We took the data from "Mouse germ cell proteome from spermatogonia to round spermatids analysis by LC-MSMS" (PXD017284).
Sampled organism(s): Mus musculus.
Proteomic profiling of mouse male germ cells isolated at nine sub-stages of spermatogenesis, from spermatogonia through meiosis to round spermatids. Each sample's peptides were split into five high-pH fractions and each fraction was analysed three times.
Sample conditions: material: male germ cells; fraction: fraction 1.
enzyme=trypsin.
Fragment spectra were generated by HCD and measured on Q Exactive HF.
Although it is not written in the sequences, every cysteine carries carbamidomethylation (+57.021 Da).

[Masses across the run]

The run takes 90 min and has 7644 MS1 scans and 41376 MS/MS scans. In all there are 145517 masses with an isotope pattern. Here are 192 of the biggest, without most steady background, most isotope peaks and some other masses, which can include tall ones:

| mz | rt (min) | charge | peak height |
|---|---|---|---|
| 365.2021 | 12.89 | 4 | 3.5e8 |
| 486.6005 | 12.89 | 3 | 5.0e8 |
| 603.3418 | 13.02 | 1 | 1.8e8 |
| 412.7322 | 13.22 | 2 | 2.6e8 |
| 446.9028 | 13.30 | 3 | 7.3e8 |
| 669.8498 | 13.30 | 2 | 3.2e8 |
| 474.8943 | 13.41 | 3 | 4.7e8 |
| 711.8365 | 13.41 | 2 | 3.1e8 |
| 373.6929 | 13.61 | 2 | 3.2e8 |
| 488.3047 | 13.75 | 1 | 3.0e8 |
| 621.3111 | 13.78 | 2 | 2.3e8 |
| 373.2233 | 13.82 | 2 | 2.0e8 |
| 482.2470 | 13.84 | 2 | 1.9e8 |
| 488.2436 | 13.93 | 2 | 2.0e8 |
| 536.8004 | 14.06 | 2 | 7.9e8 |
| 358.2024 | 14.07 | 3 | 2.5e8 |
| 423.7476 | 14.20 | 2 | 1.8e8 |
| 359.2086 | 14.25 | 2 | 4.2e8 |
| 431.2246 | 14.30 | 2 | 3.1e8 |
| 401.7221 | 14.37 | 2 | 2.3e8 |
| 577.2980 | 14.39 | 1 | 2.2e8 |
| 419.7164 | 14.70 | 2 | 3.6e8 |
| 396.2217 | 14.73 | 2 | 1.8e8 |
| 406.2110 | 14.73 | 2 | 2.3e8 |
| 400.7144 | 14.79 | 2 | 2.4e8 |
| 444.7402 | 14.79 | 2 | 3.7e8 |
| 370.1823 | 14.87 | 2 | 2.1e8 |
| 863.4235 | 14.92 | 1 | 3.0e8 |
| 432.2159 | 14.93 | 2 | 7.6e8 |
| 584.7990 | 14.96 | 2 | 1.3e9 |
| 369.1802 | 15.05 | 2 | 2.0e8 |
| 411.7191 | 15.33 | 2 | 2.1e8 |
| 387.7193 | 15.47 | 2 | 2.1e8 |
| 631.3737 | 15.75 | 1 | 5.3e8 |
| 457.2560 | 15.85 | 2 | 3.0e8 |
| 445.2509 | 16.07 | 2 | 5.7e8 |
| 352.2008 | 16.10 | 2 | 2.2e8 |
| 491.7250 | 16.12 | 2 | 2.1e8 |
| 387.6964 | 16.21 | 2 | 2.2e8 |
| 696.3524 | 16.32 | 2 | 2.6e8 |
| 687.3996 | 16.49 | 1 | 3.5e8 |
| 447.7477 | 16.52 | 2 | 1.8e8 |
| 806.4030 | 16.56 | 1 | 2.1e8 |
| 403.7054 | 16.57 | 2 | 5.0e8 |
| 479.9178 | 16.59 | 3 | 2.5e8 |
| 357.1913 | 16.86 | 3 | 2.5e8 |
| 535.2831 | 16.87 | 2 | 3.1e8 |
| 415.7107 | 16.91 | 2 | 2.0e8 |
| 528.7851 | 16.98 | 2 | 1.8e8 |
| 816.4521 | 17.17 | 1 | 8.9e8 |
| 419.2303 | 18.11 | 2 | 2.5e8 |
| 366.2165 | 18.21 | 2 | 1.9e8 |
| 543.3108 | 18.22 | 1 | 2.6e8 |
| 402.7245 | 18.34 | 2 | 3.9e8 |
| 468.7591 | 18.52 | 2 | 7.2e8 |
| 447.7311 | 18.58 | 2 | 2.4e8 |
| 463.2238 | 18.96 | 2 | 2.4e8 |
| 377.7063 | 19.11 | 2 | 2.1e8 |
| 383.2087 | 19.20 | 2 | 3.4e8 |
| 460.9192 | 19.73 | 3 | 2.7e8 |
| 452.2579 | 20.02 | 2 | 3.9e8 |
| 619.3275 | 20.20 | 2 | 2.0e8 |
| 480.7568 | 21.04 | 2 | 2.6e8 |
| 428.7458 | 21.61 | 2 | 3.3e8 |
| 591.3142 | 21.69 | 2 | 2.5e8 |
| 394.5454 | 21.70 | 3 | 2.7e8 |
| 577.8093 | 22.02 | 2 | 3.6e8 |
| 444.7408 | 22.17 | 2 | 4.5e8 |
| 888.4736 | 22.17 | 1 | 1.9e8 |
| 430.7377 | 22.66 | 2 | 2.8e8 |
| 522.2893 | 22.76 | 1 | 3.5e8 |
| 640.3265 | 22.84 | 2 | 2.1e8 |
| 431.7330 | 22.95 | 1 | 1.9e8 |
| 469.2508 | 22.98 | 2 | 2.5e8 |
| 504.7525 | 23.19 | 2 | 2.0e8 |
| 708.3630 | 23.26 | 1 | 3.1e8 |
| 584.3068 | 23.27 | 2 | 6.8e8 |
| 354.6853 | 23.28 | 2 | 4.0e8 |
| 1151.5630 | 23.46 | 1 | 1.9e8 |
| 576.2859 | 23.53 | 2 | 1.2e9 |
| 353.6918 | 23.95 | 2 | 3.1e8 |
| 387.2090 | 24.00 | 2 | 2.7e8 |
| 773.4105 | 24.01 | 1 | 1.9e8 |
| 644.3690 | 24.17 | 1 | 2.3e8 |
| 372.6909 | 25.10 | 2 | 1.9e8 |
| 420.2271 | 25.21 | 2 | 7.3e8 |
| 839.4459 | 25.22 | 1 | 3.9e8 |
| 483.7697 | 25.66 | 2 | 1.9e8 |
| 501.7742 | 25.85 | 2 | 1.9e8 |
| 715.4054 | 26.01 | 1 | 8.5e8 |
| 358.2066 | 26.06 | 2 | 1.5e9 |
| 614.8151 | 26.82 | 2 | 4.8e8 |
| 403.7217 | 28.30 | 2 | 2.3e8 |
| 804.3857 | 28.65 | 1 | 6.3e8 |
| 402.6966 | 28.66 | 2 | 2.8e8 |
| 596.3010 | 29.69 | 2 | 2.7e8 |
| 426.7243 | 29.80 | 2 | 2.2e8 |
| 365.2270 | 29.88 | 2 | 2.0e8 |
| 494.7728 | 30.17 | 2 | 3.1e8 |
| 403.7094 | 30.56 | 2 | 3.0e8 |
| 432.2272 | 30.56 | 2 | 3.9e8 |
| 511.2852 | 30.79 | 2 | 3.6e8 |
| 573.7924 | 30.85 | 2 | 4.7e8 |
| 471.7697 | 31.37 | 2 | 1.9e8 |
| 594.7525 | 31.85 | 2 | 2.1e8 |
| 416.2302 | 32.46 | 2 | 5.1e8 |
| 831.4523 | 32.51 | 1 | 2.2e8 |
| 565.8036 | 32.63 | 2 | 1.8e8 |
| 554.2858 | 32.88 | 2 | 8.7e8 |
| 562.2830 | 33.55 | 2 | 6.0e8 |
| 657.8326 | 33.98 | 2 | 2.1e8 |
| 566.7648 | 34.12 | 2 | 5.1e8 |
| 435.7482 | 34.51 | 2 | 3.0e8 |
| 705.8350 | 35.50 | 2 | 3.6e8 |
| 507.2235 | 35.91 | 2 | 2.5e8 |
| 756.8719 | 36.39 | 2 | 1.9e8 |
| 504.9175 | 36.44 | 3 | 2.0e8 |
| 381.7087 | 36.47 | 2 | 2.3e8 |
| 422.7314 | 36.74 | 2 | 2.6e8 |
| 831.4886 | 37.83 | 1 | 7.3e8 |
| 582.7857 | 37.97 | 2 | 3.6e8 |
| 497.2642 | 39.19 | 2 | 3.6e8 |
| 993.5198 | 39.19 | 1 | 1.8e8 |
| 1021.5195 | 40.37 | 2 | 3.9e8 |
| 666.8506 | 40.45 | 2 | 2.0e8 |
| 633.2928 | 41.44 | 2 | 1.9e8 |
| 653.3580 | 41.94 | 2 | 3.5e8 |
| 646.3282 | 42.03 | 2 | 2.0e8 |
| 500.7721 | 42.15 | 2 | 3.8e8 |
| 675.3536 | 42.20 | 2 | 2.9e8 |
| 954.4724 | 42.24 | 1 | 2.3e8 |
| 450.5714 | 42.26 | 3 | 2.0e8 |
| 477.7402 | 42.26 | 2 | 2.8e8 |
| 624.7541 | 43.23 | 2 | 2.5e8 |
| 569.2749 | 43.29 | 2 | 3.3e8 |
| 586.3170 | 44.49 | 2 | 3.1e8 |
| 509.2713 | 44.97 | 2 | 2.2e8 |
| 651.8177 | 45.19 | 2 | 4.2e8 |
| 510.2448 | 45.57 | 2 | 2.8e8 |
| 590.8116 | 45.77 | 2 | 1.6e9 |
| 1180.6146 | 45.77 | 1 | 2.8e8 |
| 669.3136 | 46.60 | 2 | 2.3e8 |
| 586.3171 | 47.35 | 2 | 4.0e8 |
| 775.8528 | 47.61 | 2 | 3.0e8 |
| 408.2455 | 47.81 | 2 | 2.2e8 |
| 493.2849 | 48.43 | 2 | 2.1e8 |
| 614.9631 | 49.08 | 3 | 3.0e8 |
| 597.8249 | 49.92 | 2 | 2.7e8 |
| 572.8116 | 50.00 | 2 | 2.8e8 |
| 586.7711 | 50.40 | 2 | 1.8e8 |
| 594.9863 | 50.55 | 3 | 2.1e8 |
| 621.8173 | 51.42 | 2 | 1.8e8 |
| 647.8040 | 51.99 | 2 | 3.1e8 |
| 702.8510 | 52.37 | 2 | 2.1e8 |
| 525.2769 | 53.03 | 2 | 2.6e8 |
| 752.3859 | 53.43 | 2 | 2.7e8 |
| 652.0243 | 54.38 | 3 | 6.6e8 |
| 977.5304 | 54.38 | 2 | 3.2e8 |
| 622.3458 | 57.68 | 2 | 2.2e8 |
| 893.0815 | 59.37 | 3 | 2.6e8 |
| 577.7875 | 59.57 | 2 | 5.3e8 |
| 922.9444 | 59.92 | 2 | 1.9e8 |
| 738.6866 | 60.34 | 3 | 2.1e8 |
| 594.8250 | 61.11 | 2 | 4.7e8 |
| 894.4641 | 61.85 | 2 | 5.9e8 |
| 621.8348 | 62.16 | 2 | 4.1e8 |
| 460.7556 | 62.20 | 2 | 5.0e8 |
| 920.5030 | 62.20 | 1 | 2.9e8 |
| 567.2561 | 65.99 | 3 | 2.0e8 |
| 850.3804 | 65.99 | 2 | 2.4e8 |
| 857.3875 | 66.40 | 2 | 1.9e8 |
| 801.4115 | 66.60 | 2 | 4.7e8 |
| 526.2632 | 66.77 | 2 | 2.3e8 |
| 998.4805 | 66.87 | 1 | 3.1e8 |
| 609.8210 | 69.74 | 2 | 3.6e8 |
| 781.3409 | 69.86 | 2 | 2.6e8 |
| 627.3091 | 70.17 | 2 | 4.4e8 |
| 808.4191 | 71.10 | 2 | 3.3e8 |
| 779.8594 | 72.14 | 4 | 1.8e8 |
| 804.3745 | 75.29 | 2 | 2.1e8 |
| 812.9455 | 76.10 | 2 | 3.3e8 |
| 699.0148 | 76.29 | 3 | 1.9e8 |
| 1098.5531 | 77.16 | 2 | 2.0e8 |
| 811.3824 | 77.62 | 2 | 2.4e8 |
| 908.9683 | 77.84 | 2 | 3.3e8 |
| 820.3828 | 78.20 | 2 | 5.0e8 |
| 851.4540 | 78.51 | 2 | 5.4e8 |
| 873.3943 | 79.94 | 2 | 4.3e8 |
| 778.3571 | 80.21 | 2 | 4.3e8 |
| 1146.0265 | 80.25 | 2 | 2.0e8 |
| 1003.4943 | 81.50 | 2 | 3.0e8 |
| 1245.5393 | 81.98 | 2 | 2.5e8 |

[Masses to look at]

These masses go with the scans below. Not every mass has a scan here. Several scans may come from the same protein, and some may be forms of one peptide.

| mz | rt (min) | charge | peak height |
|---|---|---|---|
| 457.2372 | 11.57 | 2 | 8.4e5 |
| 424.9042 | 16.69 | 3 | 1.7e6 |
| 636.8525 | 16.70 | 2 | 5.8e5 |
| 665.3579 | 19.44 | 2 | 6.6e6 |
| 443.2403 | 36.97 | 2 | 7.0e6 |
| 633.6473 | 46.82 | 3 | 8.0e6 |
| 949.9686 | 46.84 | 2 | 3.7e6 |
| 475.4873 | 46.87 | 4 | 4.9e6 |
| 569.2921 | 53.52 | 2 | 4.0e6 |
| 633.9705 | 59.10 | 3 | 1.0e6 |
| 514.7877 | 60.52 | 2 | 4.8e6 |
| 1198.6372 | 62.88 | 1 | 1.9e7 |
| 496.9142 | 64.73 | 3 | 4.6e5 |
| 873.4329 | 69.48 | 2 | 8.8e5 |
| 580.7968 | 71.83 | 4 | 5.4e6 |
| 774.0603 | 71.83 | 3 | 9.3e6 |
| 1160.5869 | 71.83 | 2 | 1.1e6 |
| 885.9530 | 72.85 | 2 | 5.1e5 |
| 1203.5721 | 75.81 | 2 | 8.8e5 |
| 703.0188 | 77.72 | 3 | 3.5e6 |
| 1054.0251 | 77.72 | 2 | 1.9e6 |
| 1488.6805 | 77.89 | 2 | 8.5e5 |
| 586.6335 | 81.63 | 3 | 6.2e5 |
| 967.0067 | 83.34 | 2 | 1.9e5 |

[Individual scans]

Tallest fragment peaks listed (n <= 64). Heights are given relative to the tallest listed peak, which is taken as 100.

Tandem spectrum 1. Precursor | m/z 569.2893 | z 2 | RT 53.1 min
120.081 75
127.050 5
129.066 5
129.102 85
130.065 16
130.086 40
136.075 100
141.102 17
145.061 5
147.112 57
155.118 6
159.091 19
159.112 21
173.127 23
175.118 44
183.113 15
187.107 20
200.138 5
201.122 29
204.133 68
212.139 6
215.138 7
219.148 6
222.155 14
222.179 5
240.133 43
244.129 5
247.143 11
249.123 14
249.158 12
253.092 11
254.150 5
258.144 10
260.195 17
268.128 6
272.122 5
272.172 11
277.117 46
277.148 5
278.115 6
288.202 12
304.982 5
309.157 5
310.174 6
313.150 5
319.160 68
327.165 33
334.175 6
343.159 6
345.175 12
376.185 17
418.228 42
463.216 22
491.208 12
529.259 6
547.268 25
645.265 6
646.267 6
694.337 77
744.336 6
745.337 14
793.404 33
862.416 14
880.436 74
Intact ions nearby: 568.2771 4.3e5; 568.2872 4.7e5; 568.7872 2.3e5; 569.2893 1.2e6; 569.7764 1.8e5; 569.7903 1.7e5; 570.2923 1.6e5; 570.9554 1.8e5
Top candidate: GSISVFEVDGK (confidence 99%)
From: Histone acetyltransferase KAT7 (Kat7, Q5SVQ0)
Fragment annotation: y1 at 147.112, y2 at 204.133, y3 at 319.160, y4 at 418.228, y5 at 547.268, y6 at 694.337, y7 at 793.404, y8 at 880.436, b2 at 145.061, b3 at 258.144, b4 at 345.175, y1-H2O at 129.102, y1-NH3 at 130.086, y2-NH3 at 187.107, y5-H2O at 529.259, b2-H2O at 127.050, b3-H2O at 240.133, b4-H2O at 327.165, int. SI-CO at 173.127, int. SI-H2O at 183.113, int. SI at 201.122, int. VF-CO at 219.148, int. VF at 247.143, int. FE-CO at 249.123, int. VDG at 272.122, int. FE at 277.117, int. SVF at 334.175, int. VFE at 376.185, int. SVFE at 463.216, int. FEVD at 491.208, immonium F at 120.081

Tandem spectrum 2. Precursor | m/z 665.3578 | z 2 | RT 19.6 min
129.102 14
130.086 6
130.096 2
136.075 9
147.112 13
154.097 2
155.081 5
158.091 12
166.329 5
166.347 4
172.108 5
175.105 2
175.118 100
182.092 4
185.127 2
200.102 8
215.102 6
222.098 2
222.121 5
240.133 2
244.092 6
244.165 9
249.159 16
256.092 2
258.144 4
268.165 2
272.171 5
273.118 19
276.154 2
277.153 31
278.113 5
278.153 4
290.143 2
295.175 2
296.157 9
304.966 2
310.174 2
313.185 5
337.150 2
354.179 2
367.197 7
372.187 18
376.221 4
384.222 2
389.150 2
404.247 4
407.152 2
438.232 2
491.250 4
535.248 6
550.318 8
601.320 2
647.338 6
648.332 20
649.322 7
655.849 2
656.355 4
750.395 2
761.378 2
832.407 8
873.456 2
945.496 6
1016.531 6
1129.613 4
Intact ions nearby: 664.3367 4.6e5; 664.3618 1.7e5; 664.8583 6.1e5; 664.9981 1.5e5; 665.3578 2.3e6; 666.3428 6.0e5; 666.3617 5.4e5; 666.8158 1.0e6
Top candidate: QALAIANQDKEK picked at isotope +1 (confidence 99%)
From: MKIAA4127 protein (Bltp3a, Q570Z6)
Fragment annotation: y1 at 147.112, y2 at 276.154, y3 at 404.247, y5 at 647.338, y6 at 761.378, y7 at 832.407, y8 at 945.496, y9 at 1016.531, y10 at 1129.613, b2 at 200.102, b3 at 313.185, b4 at 384.222, y1-H2O at 129.102, y1-NH3 at 130.086, y2-H2O at 258.144, y6-H2O^2+ at 372.187, b2-H2O at 182.092, b3-H2O at 295.175, b3-NH3 at 296.157, b4-NH3 at 367.197, a2 at 172.108, prec-H2O^2+ at 655.849, prec-H2O^2+ isotope at 656.355

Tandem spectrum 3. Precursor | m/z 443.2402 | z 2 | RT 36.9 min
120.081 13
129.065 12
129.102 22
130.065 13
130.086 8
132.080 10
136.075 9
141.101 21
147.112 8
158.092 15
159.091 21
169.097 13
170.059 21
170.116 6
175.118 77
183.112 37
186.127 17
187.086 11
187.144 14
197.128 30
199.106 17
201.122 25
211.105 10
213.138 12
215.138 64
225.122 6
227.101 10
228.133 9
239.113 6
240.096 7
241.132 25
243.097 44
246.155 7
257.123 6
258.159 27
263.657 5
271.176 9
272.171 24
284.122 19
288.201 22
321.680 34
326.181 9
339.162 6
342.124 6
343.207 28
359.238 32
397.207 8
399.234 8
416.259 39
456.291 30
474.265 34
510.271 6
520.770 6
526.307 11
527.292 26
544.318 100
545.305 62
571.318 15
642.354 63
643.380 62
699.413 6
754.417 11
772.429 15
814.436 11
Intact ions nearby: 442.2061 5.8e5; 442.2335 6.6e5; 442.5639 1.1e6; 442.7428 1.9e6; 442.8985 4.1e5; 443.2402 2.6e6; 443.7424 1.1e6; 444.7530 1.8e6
Top candidate: [Acetyl]-AEVQQLR (confidence 99%)
From: Protein FAM136A (Fam136a, Q9CR98)
Fragment annotation: y1 at 175.118, y2 at 288.201, y3 at 416.259, y4 at 544.318, y5 at 643.380, y6 at 772.429, b2 at 243.097, y1-NH3 at 158.092, y2-NH3 at 271.176, y3-NH3 at 399.234, y4-H2O at 526.307, y4-NH3 at 527.292, y6-H2O at 754.417

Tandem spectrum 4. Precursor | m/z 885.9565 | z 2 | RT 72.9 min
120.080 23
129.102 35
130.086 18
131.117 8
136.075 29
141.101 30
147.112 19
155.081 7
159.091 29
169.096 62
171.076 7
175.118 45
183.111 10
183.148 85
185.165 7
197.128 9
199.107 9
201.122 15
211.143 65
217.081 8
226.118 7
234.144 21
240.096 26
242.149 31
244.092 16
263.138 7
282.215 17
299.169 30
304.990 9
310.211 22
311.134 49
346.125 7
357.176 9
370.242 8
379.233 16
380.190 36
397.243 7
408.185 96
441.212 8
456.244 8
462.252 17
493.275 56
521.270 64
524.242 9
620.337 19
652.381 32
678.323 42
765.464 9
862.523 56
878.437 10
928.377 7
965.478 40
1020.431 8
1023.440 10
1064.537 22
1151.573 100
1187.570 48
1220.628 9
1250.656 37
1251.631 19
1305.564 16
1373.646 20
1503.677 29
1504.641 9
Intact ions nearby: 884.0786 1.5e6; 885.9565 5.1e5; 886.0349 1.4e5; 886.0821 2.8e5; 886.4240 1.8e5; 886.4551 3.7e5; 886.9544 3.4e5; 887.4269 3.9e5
Top candidate: [Gln->pyro-Glu]-QQAPLVSVSTVSEEVSK (confidence 99%)
From: Brefeldin A-inhibited guanine nucleotide-exchange protein 1 (Arfgef1, G3X9K3)
Fragment annotation: y1 at 147.112, y2 at 234.144, y4 at 462.252, y6 at 678.323, y8 at 878.437, y9 at 965.478, y10 at 1064.537, y11 at 1151.573, y12 at 1250.656, b2 at 240.096, b3 at 311.134, b4 at 408.185, b5 at 521.270, b6 at 620.337, y1-H2O at 129.102, y1-NH3 at 130.086, a4 at 380.190, a5 at 493.275, int. PLV at 310.211, int. SEE at 346.125, int. PLVS at 397.243
Probable co-eluting peptide: EDPAYLHYYDPAGGEDPLGAVHLR, 3+, precursor 885.75. Ions: y1 at 175.118, y6 at 652.381, y7 at 765.464, y8 at 862.523, y12 at 1220.628

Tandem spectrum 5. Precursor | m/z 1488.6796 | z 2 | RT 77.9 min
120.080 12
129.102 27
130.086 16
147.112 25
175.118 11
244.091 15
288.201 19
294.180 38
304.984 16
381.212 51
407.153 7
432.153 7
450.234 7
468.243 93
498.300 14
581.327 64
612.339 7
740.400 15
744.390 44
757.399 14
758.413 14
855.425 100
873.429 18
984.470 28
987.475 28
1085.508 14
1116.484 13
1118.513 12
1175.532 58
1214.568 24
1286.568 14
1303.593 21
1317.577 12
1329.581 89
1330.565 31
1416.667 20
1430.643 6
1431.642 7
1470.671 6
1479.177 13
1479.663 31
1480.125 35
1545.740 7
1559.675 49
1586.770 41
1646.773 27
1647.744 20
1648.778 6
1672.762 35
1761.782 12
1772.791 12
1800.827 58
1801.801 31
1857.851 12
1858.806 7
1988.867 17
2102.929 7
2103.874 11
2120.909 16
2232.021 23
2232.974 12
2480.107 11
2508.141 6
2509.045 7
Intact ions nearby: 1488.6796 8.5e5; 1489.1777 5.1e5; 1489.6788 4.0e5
Top candidate: LLDRNQDETEDTELQGMNEYLSSFK picked at isotope +1 (confidence 90%)
From: Chromodomain-helicase-DNA-binding protein 4 (Chd4, Q6PDQ2)
Fragment annotation: y1 at 147.112, y2 at 294.180, y3 at 381.212, y4 at 468.243, y5 at 581.327, y6 at 744.390, y7 at 873.429, y8 at 987.475, y9 at 1118.513, y10 at 1175.532, y11 at 1303.593, y12 at 1416.667, y13 at 1545.740, y14 at 1646.773, y15 at 1761.782, y18 at 2120.909, y22^2+ at 1317.577, y24^2+ at 1431.642, b4 at 498.300, b5 at 612.339, b6 at 740.400, b7 at 855.425, b8 at 984.470, b9 at 1085.508, b10 at 1214.568, b11 at 1329.581, b12 at 1430.643, b13 at 1559.675, b14 at 1672.762, b15 at 1800.827, b16 at 1857.851, b17 at 1988.867, b18 at 2102.929, b19^2+ at 1116.484, b21 at 2508.141, y1-H2O at 129.102, y1-NH3 at 130.086, y4-H2O at 450.234, y11-NH3 at 1286.568, y18-NH3 at 2103.874, a21 at 2480.107, prec-H2O^2+ at 1479.177, prec-NH3^2+ at 1479.663, int. QD at 244.091, int. NEY at 407.153, int. GMNE at 432.153, immonium F at 120.080

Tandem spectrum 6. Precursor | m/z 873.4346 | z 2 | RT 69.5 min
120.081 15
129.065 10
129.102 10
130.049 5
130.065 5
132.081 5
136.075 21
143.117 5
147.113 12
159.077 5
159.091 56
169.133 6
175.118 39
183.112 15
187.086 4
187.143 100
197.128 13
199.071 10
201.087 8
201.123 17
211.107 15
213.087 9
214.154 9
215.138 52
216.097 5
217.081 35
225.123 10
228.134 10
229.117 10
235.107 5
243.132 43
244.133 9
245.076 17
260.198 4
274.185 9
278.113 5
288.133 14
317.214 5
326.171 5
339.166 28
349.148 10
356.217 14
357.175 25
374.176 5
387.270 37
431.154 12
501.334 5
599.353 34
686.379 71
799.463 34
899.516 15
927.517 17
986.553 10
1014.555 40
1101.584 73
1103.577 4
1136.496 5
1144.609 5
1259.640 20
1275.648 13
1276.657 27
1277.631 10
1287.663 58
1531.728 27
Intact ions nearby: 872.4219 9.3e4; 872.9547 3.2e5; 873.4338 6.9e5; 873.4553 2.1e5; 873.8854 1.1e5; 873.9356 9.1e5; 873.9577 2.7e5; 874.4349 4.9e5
Top candidate: TLN[Deamidated]EWSSQISPDLVR (confidence 98%)
From: Glutamate--cysteine ligase regulatory subunit (Gclm, O09172)
Fragment annotation: y1 at 175.118, y2 at 274.185, y3 at 387.270, y5 at 599.353, y6 at 686.379, y7 at 799.463, y8 at 927.517, y9 at 1014.555, y10 at 1101.584, y11 at 1287.663, y13 at 1531.728, b2 at 215.138, b2-H2O at 197.128, a2 at 187.143, int. IS-H2O at 183.112, int. IS at 201.123, int. PD at 213.087, int. SQ at 216.097, int. N[Deamidated]E-CO at 217.081, int. LN[Deamidated] at 229.117, int. N[Deamidated]E at 245.076, int. PDL at 326.171, int. N[Deamidated]EW at 431.154, immonium W at 159.091

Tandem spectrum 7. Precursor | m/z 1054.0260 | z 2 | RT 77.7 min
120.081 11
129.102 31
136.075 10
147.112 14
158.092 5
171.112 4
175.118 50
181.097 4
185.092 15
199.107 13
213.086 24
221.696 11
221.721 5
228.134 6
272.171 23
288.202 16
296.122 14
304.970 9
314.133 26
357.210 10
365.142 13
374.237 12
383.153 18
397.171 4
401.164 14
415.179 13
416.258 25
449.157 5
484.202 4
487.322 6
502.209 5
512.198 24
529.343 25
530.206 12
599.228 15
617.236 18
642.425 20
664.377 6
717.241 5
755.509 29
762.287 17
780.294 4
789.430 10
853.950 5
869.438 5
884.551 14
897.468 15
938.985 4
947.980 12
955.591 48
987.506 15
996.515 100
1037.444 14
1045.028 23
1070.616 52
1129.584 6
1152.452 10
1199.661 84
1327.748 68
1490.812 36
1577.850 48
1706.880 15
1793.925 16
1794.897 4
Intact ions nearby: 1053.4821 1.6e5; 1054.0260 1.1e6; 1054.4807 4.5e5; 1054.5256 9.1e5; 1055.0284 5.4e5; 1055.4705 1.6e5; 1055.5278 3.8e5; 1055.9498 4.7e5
Top candidate: DPTSESYKEDAELLLQIR (confidence 99%)
From: SUMO-activating enzyme subunit 1 (Sae1, Q9R1T2)
Fragment annotation: y1 at 175.118, y2 at 288.202, y3 at 416.258, y4 at 529.343, y5 at 642.425, y6 at 755.509, y7 at 884.551, y8 at 955.591, y9 at 1070.616, y10 at 1199.661, y11 at 1327.748, y11^2+ at 664.377, y12 at 1490.812, y13 at 1577.850, y13^2+ at 789.430, y14 at 1706.880, y14^2+ at 853.950, y15 at 1793.925, y15^2+ at 897.468, y16^2+ at 947.980, y17^2+ at 996.515, b2 at 213.086, b3 at 314.133, b4 at 401.164, b5 at 530.206, b6 at 617.236, b7 at 780.294, b9 at 1037.444, b10 at 1152.452, y1-NH3 at 158.092, y16-H2O^2+ at 938.985, y17-H2O^2+ at 987.506, b3-H2O at 296.122, b4-H2O at 383.153, b5-H2O at 512.198, b6-H2O at 599.228, b7-H2O at 762.287, a2 at 185.092, a5 at 502.209, prec-H2O^2+ at 1045.028, int. PT-CO at 171.112, int. PT-H2O at 181.097, int. PT at 199.107, int. PTSE at 415.179, immonium Y at 136.075

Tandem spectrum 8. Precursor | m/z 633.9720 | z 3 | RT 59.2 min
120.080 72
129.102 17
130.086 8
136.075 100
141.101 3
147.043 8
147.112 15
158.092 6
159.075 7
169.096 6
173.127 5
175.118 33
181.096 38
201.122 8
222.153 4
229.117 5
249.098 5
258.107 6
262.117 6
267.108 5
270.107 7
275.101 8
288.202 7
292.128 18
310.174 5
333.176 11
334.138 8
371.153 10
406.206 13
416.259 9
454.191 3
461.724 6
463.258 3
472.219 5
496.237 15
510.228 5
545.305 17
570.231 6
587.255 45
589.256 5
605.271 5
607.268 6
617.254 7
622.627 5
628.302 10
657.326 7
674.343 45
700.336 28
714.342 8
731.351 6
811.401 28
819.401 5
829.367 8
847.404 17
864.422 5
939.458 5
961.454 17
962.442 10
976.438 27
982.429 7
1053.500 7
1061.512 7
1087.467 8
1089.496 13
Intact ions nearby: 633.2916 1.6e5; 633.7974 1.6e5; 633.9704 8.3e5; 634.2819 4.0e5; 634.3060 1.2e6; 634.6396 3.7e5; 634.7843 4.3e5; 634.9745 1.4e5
Top candidate: RWEDIFNQHEEQLR (confidence 99%)
From: Nik-related protein kinase (Nrk, Q9R0G8)
Fragment annotation: y1 at 175.118, y2 at 288.202, y3 at 416.259, y4 at 545.305, y5 at 674.343, y6 at 811.401, y6^2+ at 406.206, y7 at 939.458, y8 at 1053.500, y10^2+ at 657.326, b4 at 587.255, b5 at 700.336, b6 at 847.404, b7 at 961.454, b8 at 1089.496, y1-NH3 at 158.092, y7-NH3^2+ at 461.724, b4-NH3 at 570.231, b7-H2O^2+ at 472.219, b9-NH3^2+ at 605.271, a8 at 1061.512, prec-NH3^3+ at 628.302, int. DI-CO at 201.122, int. DI at 229.117, int. HE-H2O at 249.098, int. EQ at 258.107, int. FN at 262.117, int. HE at 267.108, immonium F at 120.080
Probable co-eluting peptide: YQFDAFYGEK, 2+, precursor 634.28. Ions: y1 at 147.112, b2 at 292.128, y3 at 333.176, y4 at 496.237, y6 at 714.342, y7 at 829.367, y8 at 976.438

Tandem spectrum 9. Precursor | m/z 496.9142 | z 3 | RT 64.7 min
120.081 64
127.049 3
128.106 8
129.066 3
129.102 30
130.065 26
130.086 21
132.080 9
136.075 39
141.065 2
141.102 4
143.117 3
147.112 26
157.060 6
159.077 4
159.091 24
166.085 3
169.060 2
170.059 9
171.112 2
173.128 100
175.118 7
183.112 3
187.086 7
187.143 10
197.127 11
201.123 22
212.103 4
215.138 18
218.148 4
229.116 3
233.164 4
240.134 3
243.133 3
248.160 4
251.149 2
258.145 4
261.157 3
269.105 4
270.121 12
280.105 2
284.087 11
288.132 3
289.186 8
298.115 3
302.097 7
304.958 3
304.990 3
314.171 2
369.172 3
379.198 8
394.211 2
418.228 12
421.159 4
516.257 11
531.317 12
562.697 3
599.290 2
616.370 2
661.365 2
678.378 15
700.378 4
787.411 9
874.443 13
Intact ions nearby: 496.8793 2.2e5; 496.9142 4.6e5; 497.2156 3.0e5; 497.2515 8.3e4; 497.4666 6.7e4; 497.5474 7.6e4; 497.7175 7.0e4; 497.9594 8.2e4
Top candidate: SIEGDLSSAIHMTK (confidence 99%)
From: MKIAA4127 protein (Bltp3a, Q570Z6)
Fragment annotation: y1 at 147.112, y2 at 248.160, y3 at 379.198, y4 at 516.257, y6 at 700.378, y7 at 787.411, y7^2+ at 394.211, y8 at 874.443, b2 at 201.123, y1-H2O at 129.102, y1-NH3 at 130.086, b2-H2O at 183.112, b4-H2O at 369.172, a2 at 173.128, int. EGD-H2O at 284.087, int. EGD at 302.097

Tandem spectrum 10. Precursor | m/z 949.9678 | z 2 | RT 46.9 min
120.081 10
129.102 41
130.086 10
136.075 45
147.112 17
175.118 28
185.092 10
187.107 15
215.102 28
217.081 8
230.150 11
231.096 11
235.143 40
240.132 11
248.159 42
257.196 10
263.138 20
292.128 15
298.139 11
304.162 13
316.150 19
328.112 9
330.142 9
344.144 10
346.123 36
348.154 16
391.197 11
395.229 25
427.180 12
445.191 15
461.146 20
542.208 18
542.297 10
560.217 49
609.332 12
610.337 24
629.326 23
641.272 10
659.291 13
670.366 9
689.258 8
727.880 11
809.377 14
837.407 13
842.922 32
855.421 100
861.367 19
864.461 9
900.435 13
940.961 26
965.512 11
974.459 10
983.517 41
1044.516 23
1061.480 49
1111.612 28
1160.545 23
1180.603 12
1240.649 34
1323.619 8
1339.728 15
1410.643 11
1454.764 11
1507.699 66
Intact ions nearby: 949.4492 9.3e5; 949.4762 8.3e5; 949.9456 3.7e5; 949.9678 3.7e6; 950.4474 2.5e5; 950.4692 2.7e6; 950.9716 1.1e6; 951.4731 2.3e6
Top candidate: VDTEDVEKKPESFFTK (confidence 99%)
From: SUMO-activating enzyme subunit 1 (Sae1, Q9R1T2)
Fragment annotation: y1 at 147.112, y2 at 248.159, y3 at 395.229, y4 at 542.297, y5 at 629.326, y7 at 855.421, y8 at 983.517, y9 at 1111.612, y10 at 1240.649, y11 at 1339.728, y11^2+ at 670.366, y12 at 1454.764, y12^2+ at 727.880, y14^2+ at 842.922, y15^2+ at 900.435, b2 at 215.102, b3 at 316.150, b4 at 445.191, b5 at 560.217, b6 at 659.291, b9 at 1044.516, y1-H2O at 129.102, y1-NH3 at 130.086, y2-H2O at 230.150, y7-H2O at 837.407, y8-H2O at 965.512, b3-H2O at 298.139, b4-H2O at 427.180, b5-H2O at 542.208, b6-H2O at 641.272, a2 at 187.107, prec-H2O^2+ at 940.961, int. DT at 217.081, int. TE at 231.096, int. KK at 257.196, int. DTE-H2O at 328.112, int. EDV at 344.144, int. DTE at 346.123, int. DTED at 461.146, immonium F at 120.081

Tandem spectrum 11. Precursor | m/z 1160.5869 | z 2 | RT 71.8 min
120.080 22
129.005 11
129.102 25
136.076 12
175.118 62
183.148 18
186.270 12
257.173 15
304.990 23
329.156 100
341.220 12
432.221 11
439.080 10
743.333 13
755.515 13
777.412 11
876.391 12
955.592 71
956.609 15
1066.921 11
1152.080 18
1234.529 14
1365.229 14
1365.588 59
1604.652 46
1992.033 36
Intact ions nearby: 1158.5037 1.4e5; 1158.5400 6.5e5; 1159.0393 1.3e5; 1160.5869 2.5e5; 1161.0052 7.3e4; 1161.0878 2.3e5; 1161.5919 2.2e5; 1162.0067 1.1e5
Against scan 7, this peptide measures about 213.12 Da heavier. The peaks in common include scan 7's y1, y6 and y8. Moved by the same mass: scan 7's b5 to 743.333 (b7 here), b10 to 1365.588 (b12 here).
Top candidate: GRDPTSESYKEDAELLLQIR (confidence 90%)
From: SUMO-activating enzyme subunit 1 (Sae1, Q9R1T2)
Fragment annotation: y1 at 175.118, y6 at 755.515, y8 at 955.592, y17 at 1992.033, b3 at 329.156, b7 at 743.333, b12 at 1365.588, prec-NH3^2+ at 1152.080, immonium Y at 136.076

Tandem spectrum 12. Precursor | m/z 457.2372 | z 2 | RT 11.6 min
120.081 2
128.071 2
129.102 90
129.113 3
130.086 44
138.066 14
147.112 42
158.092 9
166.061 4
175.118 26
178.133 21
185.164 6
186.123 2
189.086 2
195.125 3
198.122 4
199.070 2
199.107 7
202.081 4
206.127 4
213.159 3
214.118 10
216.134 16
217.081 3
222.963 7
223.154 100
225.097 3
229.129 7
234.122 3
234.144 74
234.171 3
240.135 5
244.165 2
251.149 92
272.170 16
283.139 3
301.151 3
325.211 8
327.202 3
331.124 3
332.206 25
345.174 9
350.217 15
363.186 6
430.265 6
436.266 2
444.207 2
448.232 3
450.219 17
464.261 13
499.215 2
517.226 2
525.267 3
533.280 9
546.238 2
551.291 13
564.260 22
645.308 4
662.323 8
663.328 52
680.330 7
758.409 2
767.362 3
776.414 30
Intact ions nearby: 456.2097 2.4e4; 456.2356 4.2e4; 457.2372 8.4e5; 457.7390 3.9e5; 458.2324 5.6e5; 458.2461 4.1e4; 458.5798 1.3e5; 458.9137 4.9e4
Top candidate: HLVNSESK (confidence 99%)
From: DDB1- and CUL4-associated factor 8 (Dcaf8, Q8N7N5)
Fragment annotation: y1 at 147.112, y2 at 234.144, y3 at 363.186, y4 at 450.219, y5 at 564.260, y6 at 663.328, y7 at 776.414, b2 at 251.149, b3 at 350.217, b4 at 464.261, b5 at 551.291, b6 at 680.330, b7 at 767.362, y1-H2O at 129.102, y1-NH3 at 130.086, y2-H2O at 216.134, y3-H2O at 345.174, b3-H2O at 332.206, b5-H2O at 533.280, b6-H2O at 662.323, a2 at 223.154, a4 at 436.266, prec-H2O^2+ at 448.232, int. LV-CO at 185.164, int. VN-CO at 186.123, int. SE-CO at 189.086, int. SE-H2O at 199.070, int. NS at 202.081, int. LV at 213.159, int. VN at 214.118, int. SE at 217.081, int. VNS-H2O at 283.139, int. VNS at 301.151, int. LVN at 327.202, int. NSE at 331.124

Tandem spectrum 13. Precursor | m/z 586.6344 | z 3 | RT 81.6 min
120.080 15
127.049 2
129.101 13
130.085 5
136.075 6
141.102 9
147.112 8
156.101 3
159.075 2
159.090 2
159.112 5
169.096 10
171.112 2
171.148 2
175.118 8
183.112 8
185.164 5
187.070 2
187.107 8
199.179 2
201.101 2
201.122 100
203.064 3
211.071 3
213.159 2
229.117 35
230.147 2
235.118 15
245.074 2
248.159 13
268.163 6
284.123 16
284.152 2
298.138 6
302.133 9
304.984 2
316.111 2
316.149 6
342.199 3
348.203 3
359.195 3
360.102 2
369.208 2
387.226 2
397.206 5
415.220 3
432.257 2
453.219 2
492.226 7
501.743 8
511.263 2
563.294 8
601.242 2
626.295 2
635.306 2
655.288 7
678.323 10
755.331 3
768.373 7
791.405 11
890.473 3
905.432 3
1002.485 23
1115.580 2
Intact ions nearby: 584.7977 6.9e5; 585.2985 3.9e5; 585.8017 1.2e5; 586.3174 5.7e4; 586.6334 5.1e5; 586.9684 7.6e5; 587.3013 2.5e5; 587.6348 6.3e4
Top candidate: DLLDSVLPHLYN[Deamidated]ETK (confidence 98%)
From: Cullin-associated NEDD8-dissociated protein 1 (Cand1, Q6ZQ38)
Fragment annotation: y1 at 147.112, y2 at 248.159, y4 at 492.226, y5 at 655.288, y6 at 768.373, y7 at 905.432, y7^2+ at 453.219, y8 at 1002.485, y8^2+ at 501.743, b2 at 229.117, b3 at 342.199, y1-H2O at 129.101, y1-NH3 at 130.085, y2-H2O at 230.147, y3-H2O at 359.195, a2 at 201.122, int. SV-CO at 159.112, int. SV-H2O at 169.096, int. VL-CO at 185.164, int. SV at 187.107, int. DS at 203.064, int. VL at 213.159, int. PH at 235.118, int. N[Deamidated]E at 245.074, int. DSV-H2O at 284.123, int. LDS-H2O at 298.138, int. DSV at 302.133, int. LDS at 316.149, int. LPH at 348.203, int. LDSV at 415.220, int. PHLY at 511.263, int. PHLYN[Deamidated]E at 755.331, immonium Y at 136.075

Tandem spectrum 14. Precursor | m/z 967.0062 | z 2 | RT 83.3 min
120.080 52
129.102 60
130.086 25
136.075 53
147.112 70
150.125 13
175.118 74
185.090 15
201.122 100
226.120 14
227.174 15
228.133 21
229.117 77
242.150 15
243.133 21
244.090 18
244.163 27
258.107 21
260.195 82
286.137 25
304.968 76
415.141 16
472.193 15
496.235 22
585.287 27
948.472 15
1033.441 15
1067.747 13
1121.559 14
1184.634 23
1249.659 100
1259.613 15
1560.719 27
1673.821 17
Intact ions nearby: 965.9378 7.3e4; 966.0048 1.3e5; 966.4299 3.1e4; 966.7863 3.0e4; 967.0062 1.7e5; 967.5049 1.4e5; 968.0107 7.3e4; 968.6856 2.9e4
Top candidate: EVLGDAVPDDILTEAILK + a sodium ion in place of a proton (+21.982 Da) (site open) (confidence 40%)
From: HBS1-like protein (Hbs1l, Q69ZS7), if the peptide is right
Fragment annotation: y1 at 147.112, y2 at 260.195, y11 at 1249.659, b2 at 229.117, b6 at 585.287, b10 at 1033.441, b12 at 1259.613, b15 at 1560.719, b16 at 1673.821, y1-H2O at 129.102, y1-NH3 at 130.086, b5-H2O at 496.235, a2 at 201.122, int. IL at 227.174, int. GDA at 244.090, int. LGD at 286.137

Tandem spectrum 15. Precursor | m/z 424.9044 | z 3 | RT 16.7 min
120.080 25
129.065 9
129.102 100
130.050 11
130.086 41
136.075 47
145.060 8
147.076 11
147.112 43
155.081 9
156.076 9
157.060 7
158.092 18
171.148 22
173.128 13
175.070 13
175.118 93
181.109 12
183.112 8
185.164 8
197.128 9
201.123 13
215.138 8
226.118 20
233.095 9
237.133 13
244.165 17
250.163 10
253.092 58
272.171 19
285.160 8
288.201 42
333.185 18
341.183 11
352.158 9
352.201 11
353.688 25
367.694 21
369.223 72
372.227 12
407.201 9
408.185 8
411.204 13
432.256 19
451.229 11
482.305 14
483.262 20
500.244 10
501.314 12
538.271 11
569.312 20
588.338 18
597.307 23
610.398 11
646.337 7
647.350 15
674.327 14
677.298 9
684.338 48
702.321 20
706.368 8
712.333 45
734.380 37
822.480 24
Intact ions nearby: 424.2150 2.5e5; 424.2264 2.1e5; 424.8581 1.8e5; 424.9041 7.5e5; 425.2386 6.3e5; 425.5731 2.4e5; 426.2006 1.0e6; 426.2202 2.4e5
Top candidate: VVHDPDKLPPR (confidence 99%)
From: Mitochondrial inner membrane protein OXA1L (Oxa1l, Q8BGA9)
Fragment annotation: y1 at 175.118, y2 at 272.171, y3 at 369.223, y4 at 482.305, y5 at 610.398, y7 at 822.480, b4 at 451.229, b4^2+ at 226.118, y1-NH3 at 158.092, a2 at 171.148, int. PDK at 341.183, int. VHD at 352.158

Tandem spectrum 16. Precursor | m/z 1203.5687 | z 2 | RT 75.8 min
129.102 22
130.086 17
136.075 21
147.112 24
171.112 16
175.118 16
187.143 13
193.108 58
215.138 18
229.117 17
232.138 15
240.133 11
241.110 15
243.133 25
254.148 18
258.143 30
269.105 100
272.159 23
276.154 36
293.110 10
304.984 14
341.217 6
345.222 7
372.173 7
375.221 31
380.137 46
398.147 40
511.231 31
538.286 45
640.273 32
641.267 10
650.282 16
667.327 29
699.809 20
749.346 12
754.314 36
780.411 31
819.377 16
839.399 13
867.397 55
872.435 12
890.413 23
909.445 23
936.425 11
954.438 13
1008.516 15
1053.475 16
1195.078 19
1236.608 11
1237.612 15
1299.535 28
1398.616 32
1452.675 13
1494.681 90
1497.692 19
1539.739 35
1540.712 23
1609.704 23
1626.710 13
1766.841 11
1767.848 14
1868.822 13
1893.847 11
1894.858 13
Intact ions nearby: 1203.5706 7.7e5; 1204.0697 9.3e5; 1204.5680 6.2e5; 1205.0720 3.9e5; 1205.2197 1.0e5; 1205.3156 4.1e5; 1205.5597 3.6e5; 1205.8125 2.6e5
Top candidate: HMELENISSEEVVELEYVEK (confidence 99%)
From: Ribosome biogenesis protein WDR12 (Wdr12, Q9JJA4)
Fragment annotation: y1 at 147.112, y2 at 276.154, y3 at 375.221, y4 at 538.286, y5 at 667.327, y6 at 780.411, y7 at 909.445, y8 at 1008.516, y13 at 1539.739, y15 at 1766.841, b2 at 269.105, b3 at 398.147, b4 at 511.231, b5 at 640.273, b6 at 754.314, b7 at 867.397, b8 at 954.438, b11 at 1299.535, b11^2+ at 650.282, b12 at 1398.616, b12^2+ at 699.809, b13 at 1497.692, b13^2+ at 749.346, b14 at 1626.710, b16 at 1868.822, y1-H2O at 129.102, y1-NH3 at 130.086, y2-H2O at 258.143, b3-H2O at 380.137, b8-H2O at 936.425, b11-H2O^2+ at 641.267, b14-NH3 at 1609.704, a2 at 241.110, a7 at 839.399, int. EL-CO at 215.138, int. EV at 229.117, int. EL at 243.133, int. EY at 293.110, int. ELE at 372.173, immonium Y at 136.075, y15 isotope at 1767.848

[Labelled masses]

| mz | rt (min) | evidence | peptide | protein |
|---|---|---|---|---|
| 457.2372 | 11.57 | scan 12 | HLVNSESK | Dcaf8 |
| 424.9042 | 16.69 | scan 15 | VVHDPDKLPPR | Oxa1l |
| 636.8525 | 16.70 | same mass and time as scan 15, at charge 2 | VVHDPDKLPPR | Oxa1l |
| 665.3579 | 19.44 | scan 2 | QALAIANQDKEK picked at isotope +1 | Bltp3a |
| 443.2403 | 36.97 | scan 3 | [Acetyl]-AEVQQLR | Fam136a |
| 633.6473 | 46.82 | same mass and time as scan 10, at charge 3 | VDTEDVEKKPESFFTK | Sae1 |
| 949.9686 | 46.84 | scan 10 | VDTEDVEKKPESFFTK | Sae1 |
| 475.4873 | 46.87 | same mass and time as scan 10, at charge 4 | VDTEDVEKKPESFFTK | Sae1 |
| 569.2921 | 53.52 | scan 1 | GSISVFEVDGK | Kat7 |
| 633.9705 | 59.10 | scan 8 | RWEDIFNQHEEQLR | Nrk |
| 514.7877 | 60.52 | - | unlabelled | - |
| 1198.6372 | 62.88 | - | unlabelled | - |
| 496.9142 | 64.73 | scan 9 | SIEGDLSSAIHMTK | Bltp3a |
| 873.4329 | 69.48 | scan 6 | TLN[Deamidated]EWSSQISPDLVR | Gclm |
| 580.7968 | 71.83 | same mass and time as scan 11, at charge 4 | GRDPTSESYKEDAELLLQIR | Sae1 |
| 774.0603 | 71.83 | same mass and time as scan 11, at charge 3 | GRDPTSESYKEDAELLLQIR | Sae1 |
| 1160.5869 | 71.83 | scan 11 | GRDPTSESYKEDAELLLQIR | Sae1 |
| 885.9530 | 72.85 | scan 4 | [Gln->pyro-Glu]-QQAPLVSVSTVSEEVSK | Arfgef1 |
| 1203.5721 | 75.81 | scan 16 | HMELENISSEEVVELEYVEK | Wdr12 |
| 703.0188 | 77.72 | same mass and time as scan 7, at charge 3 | DPTSESYKEDAELLLQIR | Sae1 |
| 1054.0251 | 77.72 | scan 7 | DPTSESYKEDAELLLQIR | Sae1 |
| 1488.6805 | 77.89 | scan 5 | LLDRNQDETEDTELQGMNEYLSSFK picked at isotope +1 | Chd4 |
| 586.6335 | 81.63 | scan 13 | DLLDSVLPHLYN[Deamidated]ETK | Cand1 |
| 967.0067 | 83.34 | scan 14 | EVLGDAVPDDILTEAILK + a sodium ion in place of a proton (+21.982 Da) (site open) (only a guess) | Hbs1l, if the peptide is right |

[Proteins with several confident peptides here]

- Scans 2 and 9: 2 peptides of MKIAA4127 protein (Bltp3a, Q570Z6). These scans cover residues 1086-1099 and 1485-1496 of its 1510 residues.
- Scans 7, 10 and 11: 3 peptides of SUMO-activating enzyme subunit 1 (Sae1, Q9R1T2). These scans cover residues 114-129 and 258-277 of its 350 residues.